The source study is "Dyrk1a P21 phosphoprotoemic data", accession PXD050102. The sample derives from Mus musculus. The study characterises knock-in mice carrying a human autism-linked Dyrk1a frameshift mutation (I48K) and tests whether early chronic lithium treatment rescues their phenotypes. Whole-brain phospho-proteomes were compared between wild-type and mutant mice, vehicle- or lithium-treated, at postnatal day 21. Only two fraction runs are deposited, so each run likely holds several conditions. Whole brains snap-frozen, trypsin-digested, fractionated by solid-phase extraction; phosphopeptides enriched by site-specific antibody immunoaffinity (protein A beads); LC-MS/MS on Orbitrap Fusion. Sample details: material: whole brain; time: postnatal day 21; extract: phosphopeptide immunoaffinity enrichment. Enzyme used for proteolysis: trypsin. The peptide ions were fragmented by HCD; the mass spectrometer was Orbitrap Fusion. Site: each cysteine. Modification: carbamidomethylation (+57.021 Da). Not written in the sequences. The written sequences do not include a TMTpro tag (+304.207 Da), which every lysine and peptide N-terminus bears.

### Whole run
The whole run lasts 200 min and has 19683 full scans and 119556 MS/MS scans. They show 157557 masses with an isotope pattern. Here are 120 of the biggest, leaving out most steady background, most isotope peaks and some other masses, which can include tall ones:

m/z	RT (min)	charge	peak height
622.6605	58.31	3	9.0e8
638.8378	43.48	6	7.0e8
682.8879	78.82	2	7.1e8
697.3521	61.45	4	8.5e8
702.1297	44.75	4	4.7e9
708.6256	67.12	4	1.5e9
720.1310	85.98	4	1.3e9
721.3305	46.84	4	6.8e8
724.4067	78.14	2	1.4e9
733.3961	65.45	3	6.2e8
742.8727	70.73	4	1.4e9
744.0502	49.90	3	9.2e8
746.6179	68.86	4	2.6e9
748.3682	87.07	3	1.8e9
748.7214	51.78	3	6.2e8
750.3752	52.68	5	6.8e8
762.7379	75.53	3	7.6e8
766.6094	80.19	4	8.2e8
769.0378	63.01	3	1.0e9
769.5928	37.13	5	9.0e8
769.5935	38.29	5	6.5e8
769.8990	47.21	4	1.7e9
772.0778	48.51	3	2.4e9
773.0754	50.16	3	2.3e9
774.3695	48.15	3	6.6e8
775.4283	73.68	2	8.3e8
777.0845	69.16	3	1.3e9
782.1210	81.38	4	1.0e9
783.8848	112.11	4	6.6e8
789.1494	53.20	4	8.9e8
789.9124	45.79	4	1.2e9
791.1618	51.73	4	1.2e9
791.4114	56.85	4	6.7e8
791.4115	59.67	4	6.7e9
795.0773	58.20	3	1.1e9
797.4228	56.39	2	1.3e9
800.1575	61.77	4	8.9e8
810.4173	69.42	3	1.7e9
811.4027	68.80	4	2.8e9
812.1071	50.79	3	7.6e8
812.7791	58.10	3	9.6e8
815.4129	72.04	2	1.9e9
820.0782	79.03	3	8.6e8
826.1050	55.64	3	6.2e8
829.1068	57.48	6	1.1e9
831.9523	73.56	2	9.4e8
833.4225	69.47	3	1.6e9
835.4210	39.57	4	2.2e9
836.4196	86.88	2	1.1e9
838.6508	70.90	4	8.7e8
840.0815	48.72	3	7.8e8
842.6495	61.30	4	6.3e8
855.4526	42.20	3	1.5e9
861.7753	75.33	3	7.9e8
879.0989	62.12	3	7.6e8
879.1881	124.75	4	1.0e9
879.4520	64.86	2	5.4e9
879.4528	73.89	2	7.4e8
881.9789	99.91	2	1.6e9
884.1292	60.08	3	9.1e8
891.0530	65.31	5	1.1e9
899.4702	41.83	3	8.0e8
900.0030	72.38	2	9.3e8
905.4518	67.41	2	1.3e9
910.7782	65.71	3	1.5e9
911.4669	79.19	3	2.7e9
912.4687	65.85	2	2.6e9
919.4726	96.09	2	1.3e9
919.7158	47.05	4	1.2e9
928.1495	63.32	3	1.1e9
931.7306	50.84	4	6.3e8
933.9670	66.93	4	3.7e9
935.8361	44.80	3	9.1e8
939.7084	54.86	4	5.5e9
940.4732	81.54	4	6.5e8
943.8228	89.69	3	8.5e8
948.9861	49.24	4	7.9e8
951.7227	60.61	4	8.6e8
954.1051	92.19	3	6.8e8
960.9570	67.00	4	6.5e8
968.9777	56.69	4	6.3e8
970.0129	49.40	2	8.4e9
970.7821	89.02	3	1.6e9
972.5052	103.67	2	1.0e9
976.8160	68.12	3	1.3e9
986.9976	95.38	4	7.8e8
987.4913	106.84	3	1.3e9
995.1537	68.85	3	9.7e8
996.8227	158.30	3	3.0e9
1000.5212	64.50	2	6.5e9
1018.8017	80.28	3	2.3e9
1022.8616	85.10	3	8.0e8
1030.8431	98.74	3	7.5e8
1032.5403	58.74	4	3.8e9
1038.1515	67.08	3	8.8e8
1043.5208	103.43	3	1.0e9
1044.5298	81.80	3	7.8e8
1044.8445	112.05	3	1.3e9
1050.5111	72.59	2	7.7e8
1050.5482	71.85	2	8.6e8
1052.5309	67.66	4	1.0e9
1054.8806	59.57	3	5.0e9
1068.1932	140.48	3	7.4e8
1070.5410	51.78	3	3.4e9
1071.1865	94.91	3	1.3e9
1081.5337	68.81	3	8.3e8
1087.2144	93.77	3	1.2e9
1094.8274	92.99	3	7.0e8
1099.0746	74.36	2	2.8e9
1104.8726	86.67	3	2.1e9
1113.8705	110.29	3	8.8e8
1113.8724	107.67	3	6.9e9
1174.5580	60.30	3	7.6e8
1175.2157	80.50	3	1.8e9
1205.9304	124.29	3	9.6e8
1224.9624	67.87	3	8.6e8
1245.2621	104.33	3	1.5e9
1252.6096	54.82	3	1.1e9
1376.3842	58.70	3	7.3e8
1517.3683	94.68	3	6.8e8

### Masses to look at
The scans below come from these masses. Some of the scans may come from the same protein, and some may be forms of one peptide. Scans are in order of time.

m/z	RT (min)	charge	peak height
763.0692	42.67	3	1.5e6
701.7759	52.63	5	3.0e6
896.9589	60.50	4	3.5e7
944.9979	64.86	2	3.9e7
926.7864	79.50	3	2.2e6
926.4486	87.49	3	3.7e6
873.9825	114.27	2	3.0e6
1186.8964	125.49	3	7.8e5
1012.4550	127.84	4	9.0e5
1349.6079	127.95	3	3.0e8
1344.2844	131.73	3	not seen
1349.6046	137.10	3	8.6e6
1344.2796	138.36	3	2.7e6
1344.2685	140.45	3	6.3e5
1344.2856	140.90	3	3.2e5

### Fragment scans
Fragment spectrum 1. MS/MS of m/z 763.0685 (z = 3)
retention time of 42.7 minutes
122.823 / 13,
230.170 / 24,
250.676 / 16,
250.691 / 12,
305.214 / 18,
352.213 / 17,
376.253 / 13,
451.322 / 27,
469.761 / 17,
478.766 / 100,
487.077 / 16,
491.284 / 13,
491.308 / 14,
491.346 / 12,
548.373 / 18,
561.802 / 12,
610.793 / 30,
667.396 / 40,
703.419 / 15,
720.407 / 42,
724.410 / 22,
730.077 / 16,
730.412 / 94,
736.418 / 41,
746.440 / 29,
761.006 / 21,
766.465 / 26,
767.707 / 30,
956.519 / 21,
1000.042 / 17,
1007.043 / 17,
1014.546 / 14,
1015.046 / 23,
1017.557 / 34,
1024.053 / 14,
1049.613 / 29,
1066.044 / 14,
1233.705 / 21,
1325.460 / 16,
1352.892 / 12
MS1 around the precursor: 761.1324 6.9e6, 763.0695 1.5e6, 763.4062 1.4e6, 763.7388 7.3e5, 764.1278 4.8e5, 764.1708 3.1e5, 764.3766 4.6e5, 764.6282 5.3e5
Peaks accounted for: b8-H3PO4++ at 478.766, prec-H3PO4+++ at 730.412, y3+ at 667.396, b10-H2O++ at 610.793, y7+ at 1049.613, y1+ at 451.322, y4+ at 766.465, y9+ at 1233.705, b8-H3PO4+ at 956.519, tag ion at 305.214, b5++ at 352.213, b5+ at 703.419, b1+ at 376.253
Rank 1: AGGGRPSS(ph)PSPSVVSEK
Probability: 0.80
Runners-up: AGGGRPS(ph)SPSPSVVSEK (prob. 0.10)
These differ only in where the modification sits.

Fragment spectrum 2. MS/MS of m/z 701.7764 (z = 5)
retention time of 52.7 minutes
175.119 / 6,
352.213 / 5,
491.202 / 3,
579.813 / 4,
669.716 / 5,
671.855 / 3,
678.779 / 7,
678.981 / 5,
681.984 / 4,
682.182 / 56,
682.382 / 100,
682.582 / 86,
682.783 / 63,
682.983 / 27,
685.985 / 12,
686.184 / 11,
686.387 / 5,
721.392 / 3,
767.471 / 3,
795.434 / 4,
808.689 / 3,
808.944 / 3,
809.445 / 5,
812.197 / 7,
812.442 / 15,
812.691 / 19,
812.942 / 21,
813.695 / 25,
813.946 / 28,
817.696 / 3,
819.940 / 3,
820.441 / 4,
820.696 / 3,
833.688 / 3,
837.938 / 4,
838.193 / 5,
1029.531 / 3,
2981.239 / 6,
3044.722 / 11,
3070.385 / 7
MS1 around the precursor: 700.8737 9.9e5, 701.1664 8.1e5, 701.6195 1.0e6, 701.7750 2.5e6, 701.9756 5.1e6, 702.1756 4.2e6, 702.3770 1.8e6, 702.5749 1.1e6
Peaks accounted for: prec-H3PO4^5 iso1 at 682.382, prec-H3PO4^5 iso2 at 682.582, prec-H3PO4^5 iso3 at 682.783, prec-H3PO4^5 at 682.182, y1+ at 175.119, b5++ at 352.213, b5-NH3+ at 686.387, b10++ at 579.813, b12++ at 671.855, b13++ at 721.392
Rank 1: AGGGRPSSPSPSVVS(ph)EKEKEELER
Probability: 0.60
Runners-up: another sequence or form (prob. 0.40)

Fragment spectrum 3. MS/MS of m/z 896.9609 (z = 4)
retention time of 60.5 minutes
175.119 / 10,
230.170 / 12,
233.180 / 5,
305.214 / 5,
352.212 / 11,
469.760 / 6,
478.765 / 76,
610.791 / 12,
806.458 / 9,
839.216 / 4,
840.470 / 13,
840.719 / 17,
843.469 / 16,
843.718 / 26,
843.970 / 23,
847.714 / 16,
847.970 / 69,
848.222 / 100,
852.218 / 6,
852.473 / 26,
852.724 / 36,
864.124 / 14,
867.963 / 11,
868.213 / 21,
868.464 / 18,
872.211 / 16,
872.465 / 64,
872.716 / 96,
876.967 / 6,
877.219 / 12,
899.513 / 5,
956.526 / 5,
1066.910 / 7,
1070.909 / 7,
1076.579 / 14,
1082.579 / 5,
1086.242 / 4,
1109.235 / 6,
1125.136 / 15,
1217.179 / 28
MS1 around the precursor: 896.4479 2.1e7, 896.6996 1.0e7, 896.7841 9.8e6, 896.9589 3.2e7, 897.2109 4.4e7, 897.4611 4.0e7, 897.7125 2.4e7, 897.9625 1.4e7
Peaks accounted for: prec-H3PO4++++ iso1 at 872.716, b8-H3PO4++ at 478.765, prec-H3PO4++++ at 872.465, y16-H3PO4++ at 1217.179, y14-H2O++ at 1125.136, b10-H3PO4++ at 610.791, b5++ at 352.212, y1+ at 175.119, tag ion at 305.214, y9++ at 899.513, b8-H3PO4+ at 956.526
Rank 1: AGGGRPSS(ph)PS(ph)PSVVSEKEKEELER
Probability: 0.30
Runners-up: AGGGRPSS(ph)PSPSVVS(ph)EKEKEELER (prob. 0.15); AGGGRPSS(ph)PSPS(ph)VVSEKEKEELER (prob. 0.10); another sequence or form (prob. 0.45)
These differ only in where the modification sits.

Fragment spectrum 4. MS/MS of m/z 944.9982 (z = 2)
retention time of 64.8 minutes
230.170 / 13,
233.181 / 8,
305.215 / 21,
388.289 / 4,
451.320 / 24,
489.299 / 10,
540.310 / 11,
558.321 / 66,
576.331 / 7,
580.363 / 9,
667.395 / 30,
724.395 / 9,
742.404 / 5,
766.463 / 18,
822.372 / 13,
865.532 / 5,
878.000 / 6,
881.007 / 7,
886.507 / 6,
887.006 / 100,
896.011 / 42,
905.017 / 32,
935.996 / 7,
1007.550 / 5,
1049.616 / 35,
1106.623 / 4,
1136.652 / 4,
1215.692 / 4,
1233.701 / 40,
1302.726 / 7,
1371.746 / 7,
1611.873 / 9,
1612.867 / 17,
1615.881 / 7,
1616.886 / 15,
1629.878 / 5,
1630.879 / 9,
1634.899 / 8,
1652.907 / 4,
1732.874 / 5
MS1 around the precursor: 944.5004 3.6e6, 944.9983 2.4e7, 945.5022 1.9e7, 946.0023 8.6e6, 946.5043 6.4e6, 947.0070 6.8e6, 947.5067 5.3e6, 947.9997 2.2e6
Peaks accounted for: b3-H3PO4+ at 558.321, prec-H3PO4++ at 896.011, y9+ at 1233.701, y7+ at 1049.616, y3+ at 667.395, y1+ at 451.320, tag ion at 305.215, y4+ at 766.463, b5-H2O+ at 822.372, b2+ at 489.299, y2+ at 580.363, prec-H2O++ at 935.996, y10-H3PO4+ at 1302.726, y5+ at 865.532, b5-H3PO4+ at 742.404, y8+ at 1136.652, y9-H2O+ at 1215.692
Rank 1: PSS(ph)PSPSVVSEK
Probability: 0.95
Runners-up: PSSPS(ph)PSVVSEK (prob. 0.05)
These differ only in where the modification sits.

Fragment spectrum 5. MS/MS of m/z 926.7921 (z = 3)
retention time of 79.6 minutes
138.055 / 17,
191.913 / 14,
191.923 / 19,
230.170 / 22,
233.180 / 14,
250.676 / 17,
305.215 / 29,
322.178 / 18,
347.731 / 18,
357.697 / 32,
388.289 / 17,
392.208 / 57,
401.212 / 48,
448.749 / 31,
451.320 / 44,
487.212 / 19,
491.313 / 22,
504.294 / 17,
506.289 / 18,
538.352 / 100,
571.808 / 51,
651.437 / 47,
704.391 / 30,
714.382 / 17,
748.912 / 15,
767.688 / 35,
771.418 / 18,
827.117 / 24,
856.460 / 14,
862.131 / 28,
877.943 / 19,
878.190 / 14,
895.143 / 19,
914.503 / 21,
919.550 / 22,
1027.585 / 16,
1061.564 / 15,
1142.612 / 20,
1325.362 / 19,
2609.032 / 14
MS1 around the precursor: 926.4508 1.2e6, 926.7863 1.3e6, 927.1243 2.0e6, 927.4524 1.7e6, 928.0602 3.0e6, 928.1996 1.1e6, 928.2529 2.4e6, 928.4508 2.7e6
Peaks accounted for: y2+ at 538.352, b5-H2O++ at 392.208, b8++ at 571.808, b5++ at 401.212, y3+ at 651.437, y1+ at 451.320, b4++ at 357.697, b6-H2O++ at 448.749, tag ion at 305.215, b6+ at 914.503, b8+ at 1142.612, b3++ at 322.178, b4+ at 714.382, b7+ at 1027.585
Rank 1: SHNASIIDMGEES(ph)ENQLSK as its M+1 isotope
Probability: 0.90

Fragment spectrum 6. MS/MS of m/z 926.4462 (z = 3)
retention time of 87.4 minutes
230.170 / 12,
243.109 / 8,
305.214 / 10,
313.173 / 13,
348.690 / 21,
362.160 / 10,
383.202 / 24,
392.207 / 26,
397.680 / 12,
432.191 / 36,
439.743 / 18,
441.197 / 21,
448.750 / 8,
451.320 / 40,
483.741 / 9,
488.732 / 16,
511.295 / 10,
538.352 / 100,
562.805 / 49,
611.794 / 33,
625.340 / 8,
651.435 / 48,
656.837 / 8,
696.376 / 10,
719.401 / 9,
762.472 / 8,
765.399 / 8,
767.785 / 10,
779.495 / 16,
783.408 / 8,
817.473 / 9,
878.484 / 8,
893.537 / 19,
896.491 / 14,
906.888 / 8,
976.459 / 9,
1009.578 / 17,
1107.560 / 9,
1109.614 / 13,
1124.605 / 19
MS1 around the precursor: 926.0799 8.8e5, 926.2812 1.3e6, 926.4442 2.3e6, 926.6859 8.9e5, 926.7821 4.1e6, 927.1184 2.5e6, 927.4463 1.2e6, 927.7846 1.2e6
Peaks accounted for: y2+ at 538.352, b8-H3PO4++ at 562.805, y3+ at 651.435, y1+ at 451.320, b5-H2O++ at 432.191, b8++ at 611.794, b5-H3PO4++ at 392.207, b5++ at 441.197, b4-H3PO4++ at 348.690, y5+ at 893.537, b8-H3PO4+ at 1124.605, b7-H3PO4+ at 1009.578, y4+ at 779.495, b6-H2O++ at 488.732, b6-H3PO4+ at 896.491, y7+ at 1109.614, b3-H3PO4++ at 313.173, b4++ at 397.680, tag ion at 305.214, b2-H3PO4+ at 511.295, b3++ at 362.160, b4-H3PO4+ at 696.376, b6-H2O+ at 976.459, b7+ at 1107.560, internal-NQ at 243.109, b3-H3PO4+ at 625.340, b6-H3PO4++ at 448.750, b5-H3PO4+ at 783.408, b10-H3PO4++ at 656.837, y4-NH3+ at 762.472
Rank 1: S(ph)HNASIIDMGEESENQLSK
Probability: 0.99

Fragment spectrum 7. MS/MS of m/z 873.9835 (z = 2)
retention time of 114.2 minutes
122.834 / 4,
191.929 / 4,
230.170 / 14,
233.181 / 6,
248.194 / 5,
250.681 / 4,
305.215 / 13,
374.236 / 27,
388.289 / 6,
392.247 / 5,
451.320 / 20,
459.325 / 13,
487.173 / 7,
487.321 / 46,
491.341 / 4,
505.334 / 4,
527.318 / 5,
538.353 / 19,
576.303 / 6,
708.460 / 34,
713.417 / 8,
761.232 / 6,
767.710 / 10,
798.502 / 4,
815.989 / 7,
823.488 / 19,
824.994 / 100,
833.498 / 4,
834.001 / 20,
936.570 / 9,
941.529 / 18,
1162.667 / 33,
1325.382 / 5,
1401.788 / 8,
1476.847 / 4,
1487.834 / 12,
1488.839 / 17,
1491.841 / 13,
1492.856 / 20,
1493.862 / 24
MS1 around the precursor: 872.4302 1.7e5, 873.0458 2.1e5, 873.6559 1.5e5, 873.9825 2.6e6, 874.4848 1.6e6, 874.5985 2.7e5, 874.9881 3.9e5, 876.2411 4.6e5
Peaks accounted for: prec-H3PO4++ at 824.994, b2-H3PO4+ at 487.321, y4+ at 708.460, y8+ at 1162.667, y1+ at 451.320, y2+ at 538.353, y5+ at 823.488, b6-H3PO4+ at 941.529, tag ion at 305.215, y6+ at 936.570, b4-H3PO4+ at 713.417
Rank 1: S(ph)LPEIDGLSK
Probability: 0.99

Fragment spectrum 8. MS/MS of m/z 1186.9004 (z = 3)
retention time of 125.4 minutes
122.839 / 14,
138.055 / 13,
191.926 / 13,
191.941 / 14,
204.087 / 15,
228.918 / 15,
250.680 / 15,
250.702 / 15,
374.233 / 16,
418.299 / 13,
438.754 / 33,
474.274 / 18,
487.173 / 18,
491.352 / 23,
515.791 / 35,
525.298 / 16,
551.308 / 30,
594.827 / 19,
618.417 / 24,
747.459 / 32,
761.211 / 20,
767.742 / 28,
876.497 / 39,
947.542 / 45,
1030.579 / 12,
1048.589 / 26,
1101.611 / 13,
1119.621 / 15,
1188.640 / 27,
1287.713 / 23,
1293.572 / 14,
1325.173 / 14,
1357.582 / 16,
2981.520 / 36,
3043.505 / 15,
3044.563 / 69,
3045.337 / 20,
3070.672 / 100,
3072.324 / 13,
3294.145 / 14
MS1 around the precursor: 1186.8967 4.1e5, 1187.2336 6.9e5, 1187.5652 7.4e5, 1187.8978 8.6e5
Peaks accounted for: b6+ at 947.542, b5+ at 876.497, b4+ at 747.459, b9-H3PO4+ at 1188.640, b7+ at 1048.589, b3+ at 618.417, b10-H3PO4+ at 1287.713, a2+ at 491.352, y9-H2O+ at 1357.582, b8+ at 1119.621, b8-H2O+ at 1101.611, b1+ at 418.299, b7-H2O+ at 1030.579
Rank 1: LTVEEATAS(ph)VSEGGGLQGISM(ox)KDSDEED
Probability: 0.55
Runners-up: LTVEEATASVSEGGGLQGISM(ox)KDS(ph)DEED (prob. 0.20); LTVEEATASVSEGGGLQGIS(ph)M(ox)KDSDEED (prob. 0.10); another sequence or form (prob. 0.15)
These differ only in where the modification sits.

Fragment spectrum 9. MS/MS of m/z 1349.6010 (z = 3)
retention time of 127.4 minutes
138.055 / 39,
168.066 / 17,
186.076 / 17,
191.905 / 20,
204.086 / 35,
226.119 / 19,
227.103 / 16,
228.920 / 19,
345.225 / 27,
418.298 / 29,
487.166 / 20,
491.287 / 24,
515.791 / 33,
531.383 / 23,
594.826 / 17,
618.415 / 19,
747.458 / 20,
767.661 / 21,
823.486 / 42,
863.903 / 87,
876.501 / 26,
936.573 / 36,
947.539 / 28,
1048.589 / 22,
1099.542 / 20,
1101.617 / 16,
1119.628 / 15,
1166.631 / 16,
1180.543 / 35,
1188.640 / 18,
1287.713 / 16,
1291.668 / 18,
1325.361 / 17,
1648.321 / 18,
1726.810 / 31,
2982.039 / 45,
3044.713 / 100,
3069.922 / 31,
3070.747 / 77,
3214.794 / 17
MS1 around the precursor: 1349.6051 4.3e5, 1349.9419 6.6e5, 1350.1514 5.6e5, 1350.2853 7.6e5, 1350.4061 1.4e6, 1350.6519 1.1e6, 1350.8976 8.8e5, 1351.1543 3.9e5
Peaks accounted for: b1+ at 418.298, b6+ at 947.539, b5+ at 876.501, b7+ at 1048.589, b4+ at 747.458, b3+ at 618.415, b9-H3PO4+ at 1188.640, b10-H3PO4+ at 1287.713, b8-H2O+ at 1101.617, b8+ at 1119.628
Rank 1: LTVEEATAS(ph)VSEGGGLQGISM(ox)KDSDEEDEEDD
Probability: 0.80
Runners-up: another sequence or form (prob. 0.20)

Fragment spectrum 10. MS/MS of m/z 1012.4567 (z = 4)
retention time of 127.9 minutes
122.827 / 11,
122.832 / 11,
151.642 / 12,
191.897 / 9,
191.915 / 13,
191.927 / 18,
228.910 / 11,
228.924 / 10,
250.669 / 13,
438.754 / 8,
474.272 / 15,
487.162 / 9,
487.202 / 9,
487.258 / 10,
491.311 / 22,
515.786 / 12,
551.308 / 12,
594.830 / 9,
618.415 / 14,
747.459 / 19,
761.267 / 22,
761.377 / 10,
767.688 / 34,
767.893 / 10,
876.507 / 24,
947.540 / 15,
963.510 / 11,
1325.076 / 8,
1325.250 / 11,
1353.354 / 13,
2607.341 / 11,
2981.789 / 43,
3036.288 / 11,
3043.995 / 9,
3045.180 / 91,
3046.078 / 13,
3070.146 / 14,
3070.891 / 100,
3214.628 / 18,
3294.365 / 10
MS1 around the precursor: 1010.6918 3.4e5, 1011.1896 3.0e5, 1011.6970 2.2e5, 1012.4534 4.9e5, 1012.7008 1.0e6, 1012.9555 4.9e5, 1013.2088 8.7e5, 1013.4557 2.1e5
Peaks accounted for: b5+ at 876.507, b4+ at 747.459, b6+ at 947.540, b3+ at 618.415
Rank 1: LTVEEAT(ph)ASVSEGGGLQGISM(ox)KDSDEEDEEDD
Probability: 0.55
Runners-up: another sequence or form (prob. 0.45)

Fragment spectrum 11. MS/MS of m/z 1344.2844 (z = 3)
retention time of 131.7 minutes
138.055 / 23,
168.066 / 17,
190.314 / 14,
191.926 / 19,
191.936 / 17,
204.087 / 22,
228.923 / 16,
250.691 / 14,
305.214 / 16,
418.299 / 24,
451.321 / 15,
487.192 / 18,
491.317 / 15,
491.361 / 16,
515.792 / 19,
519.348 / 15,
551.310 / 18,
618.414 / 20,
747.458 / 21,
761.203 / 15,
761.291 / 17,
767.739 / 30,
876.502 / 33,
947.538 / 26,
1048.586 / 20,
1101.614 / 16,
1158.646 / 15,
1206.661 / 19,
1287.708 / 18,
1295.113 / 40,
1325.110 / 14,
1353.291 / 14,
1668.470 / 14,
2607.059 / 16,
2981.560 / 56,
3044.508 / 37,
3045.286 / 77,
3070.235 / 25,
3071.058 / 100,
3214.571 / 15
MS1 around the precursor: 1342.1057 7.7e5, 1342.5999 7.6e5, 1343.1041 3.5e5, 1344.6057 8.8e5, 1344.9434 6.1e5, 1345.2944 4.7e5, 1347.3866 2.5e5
Peaks accounted for: b5+ at 876.502, b6+ at 947.538, b1+ at 418.299, b4+ at 747.458, b3+ at 618.414, b7+ at 1048.586, b9+ at 1206.661, b10-H2O+ at 1287.708, b8-H2O+ at 1101.614, tag ion at 305.214, b2+ at 519.348
Rank 1: LTVEEATASVSEGGGLQGISMKDS(ph)DEEDEEDD
Probability: 0.35
Runners-up: LTVEEATASVSEGGGLQGIS(ph)MKDSDEEDEEDD (prob. 0.30); LTVEEATASVS(ph)EGGGLQGISMKDSDEEDEEDD (prob. 0.20); another sequence or form (prob. 0.15)
These differ only in where the modification sits.

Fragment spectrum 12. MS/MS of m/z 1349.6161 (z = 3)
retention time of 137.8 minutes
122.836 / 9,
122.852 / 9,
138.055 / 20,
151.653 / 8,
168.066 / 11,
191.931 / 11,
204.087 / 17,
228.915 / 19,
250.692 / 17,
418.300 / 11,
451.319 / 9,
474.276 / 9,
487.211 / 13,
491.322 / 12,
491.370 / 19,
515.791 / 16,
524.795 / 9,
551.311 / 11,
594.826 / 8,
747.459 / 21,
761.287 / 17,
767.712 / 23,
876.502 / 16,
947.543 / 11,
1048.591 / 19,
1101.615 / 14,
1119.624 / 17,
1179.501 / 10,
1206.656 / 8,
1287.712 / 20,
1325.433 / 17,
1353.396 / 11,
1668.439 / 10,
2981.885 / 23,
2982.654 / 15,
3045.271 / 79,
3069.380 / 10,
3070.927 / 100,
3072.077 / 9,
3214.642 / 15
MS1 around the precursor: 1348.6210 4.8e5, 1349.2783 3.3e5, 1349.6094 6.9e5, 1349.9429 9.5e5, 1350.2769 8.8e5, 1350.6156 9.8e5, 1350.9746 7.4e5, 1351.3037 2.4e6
Peaks accounted for: b4+ at 747.459, b10-H2O+ at 1287.712, b7+ at 1048.591, b8+ at 1119.624, b5+ at 876.502, b8-H2O+ at 1101.615, b1+ at 418.300, b6+ at 947.543, b9+ at 1206.656
Rank 1: LTVEEATASVSEGGGLQGISM(ox)KDS(ph)DEEDEEDD
Probability: 0.20
Runners-up: LTVEEATASVSEGGGLQGIS(ph)M(ox)KDSDEEDEEDD (prob. 0.20); LTVEEATASVS(ph)EGGGLQGISM(ox)KDSDEEDEEDD (prob. 0.10); LTVEEATAS(ph)VSEGGGLQGISM(ox)KDSDEEDEEDD (prob. 0.05); another sequence or form (prob. 0.45)
These differ only in where the modification sits.

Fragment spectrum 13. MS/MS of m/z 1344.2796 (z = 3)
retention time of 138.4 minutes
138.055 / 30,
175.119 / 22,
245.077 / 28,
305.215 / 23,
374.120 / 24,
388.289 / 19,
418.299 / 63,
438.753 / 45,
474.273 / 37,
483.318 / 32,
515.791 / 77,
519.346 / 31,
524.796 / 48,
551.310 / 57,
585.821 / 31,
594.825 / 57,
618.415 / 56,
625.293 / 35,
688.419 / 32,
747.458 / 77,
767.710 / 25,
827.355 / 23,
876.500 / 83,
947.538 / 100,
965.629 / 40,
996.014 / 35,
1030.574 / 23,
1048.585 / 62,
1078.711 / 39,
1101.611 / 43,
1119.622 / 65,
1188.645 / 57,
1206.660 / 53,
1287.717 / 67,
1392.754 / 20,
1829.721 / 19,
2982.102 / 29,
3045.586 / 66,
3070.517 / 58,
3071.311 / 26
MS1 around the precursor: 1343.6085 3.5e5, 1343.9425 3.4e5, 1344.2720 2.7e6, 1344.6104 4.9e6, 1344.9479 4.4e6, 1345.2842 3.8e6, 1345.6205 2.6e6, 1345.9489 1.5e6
Peaks accounted for: b6+ at 947.538, b5+ at 876.500, b4+ at 747.458, b10-H2O+ at 1287.717, b8+ at 1119.622, b1+ at 418.299, b7+ at 1048.585, b9-H2O+ at 1188.645, b3+ at 618.415, b9+ at 1206.660, b8-H2O+ at 1101.611, b2+ at 519.346, internal-DE at 245.077, internal-DEE at 374.120, b7-H2O+ at 1030.574, tag ion at 305.215, b11+ at 1392.754, y13-H3PO4+ at 1829.721
Rank 1: LTVEEATASVSEGGGLQGISMKDS(ph)DEEDEEDD
Probability: 0.55
Runners-up: LTVEEATASVSEGGGLQGIS(ph)MKDSDEEDEEDD (prob. 0.30)
These differ only in where the modification sits.

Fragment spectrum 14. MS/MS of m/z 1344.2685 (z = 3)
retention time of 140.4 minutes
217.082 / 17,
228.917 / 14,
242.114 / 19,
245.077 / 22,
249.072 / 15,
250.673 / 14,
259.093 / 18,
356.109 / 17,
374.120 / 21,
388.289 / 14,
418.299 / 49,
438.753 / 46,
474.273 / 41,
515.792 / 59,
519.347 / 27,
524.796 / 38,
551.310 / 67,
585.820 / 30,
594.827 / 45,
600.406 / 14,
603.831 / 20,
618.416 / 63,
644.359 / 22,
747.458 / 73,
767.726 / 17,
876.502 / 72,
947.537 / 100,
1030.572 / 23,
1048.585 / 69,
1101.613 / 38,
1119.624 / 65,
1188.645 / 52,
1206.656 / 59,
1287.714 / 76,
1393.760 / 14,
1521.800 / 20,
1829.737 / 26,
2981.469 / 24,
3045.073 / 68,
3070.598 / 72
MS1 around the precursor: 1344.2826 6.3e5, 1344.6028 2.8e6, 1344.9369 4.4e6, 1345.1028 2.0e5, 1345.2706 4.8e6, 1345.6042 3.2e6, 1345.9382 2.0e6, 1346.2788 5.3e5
Peaks accounted for: b6+ at 947.537, b10-H2O+ at 1287.714, b4+ at 747.458, b5+ at 876.502, b7+ at 1048.585, b8+ at 1119.624, b3+ at 618.416, b9+ at 1206.656, b9-H2O+ at 1188.645, b1+ at 418.299, b8-H2O+ at 1101.613, b2+ at 519.347, y13-H3PO4+ at 1829.737, b7-H2O+ at 1030.572, internal-DE at 245.077, internal-DEE at 374.120, b12+ at 1521.800, internal-EE at 259.093, internal-SE at 217.082, internal-DEE-H2O at 356.109, y2+ at 249.072, b3-H2O+ at 600.406
Rank 1: LTVEEATASVSEGGGLQGISMKDS(ph)DEEDEEDD
Probability: 0.50
Runners-up: LTVEEATASVSEGGGLQGIS(ph)MKDSDEEDEEDD (prob. 0.35)
These differ only in where the modification sits.

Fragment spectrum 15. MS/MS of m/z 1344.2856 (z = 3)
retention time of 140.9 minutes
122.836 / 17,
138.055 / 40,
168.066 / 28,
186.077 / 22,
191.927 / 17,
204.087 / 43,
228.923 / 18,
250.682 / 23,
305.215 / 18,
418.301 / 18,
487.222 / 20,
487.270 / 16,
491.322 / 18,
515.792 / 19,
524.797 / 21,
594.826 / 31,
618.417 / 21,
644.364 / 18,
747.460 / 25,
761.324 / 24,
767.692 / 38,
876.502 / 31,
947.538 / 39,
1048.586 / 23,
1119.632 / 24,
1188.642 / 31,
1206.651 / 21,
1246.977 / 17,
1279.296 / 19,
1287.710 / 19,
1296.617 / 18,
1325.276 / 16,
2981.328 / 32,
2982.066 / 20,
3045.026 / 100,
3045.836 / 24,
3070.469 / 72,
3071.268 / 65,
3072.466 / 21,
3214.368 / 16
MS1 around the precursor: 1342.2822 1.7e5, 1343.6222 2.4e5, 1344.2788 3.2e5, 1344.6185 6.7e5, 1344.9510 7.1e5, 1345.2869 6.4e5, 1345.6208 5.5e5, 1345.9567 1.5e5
Peaks accounted for: b6+ at 947.538, b9-H3PO4+ at 1188.642, b5+ at 876.502, b4+ at 747.460, b8+ at 1119.632, b7+ at 1048.586, b3+ at 618.417, b10-H3PO4+ at 1287.710, tag ion at 305.215, b1+ at 418.301
Rank 1: LTVEEATAS(ph)VSEGGGLQGISMKDSDEEDEEDD
Probability: 0.60
Runners-up: LTVEEATASVSEGGGLQGISMKDS(ph)DEEDEEDD (prob. 0.10); LTVEEATASVSEGGGLQGIS(ph)MKDSDEEDEEDD (prob. 0.10); LTVEEATASVS(ph)EGGGLQGISMKDSDEEDEEDD (prob. 0.05)
These differ only in where the modification sits.

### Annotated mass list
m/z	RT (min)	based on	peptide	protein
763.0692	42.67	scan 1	AGGGRPSS(ph)PSPSVVSEK (site uncertain)	Cadps
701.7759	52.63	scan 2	AGGGRPSSPSPSVVS(ph)EKEKEELER (uncertain)	Cadps, if the peptide is right
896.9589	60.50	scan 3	AGGGRPSS(ph)PS(ph)PSVVSEKEKEELER (only a guess)	Cadps, if the peptide is right
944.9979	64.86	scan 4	PSS(ph)PSPSVVSEK (site uncertain)	Cadps
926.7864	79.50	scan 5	SHNASIIDMGEES(ph)ENQLSK as its M+1 isotope	Cadps
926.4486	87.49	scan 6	S(ph)HNASIIDMGEESENQLSK	Cadps
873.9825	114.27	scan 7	S(ph)LPEIDGLSK	Cadps (or a close relative)
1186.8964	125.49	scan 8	LTVEEATAS(ph)VSEGGGLQGISM(ox)KDSDEED (site uncertain)	Cadps
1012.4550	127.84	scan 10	LTVEEAT(ph)ASVSEGGGLQGISM(ox)KDSDEEDEEDD (uncertain)	Cadps, if the peptide is right
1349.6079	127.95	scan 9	LTVEEATAS(ph)VSEGGGLQGISM(ox)KDSDEEDEEDD (uncertain)	Cadps, if the peptide is right
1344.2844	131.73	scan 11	LTVEEATASVSEGGGLQGISMKDS(ph)DEEDEEDD (site uncertain)	Cadps
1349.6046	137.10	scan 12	LTVEEATASVSEGGGLQGISM(ox)KDS(ph)DEEDEEDD (only a guess)	Cadps, if the peptide is right
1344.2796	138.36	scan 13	LTVEEATASVSEGGGLQGISMKDS(ph)DEEDEEDD (site uncertain)	Cadps
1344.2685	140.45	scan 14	LTVEEATASVSEGGGLQGISMKDS(ph)DEEDEEDD (site uncertain)	Cadps
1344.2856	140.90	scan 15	LTVEEATAS(ph)VSEGGGLQGISMKDSDEEDEEDD (site uncertain)	Cadps

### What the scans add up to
- Scans 1, 4, 5, 6, 7, 8, 11, 13, 14 and 15: 6 peptides of Calcium-dependent secretion activator 1 (Cadps, Q80TJ1). These scans cover residues 82-98, 219-228, 371-389 and 1324-1355 of its 1355 residues. 1 of the peptides could also come from a close relative. Scans 2, 3, 9, 10 and 12 may belong here too.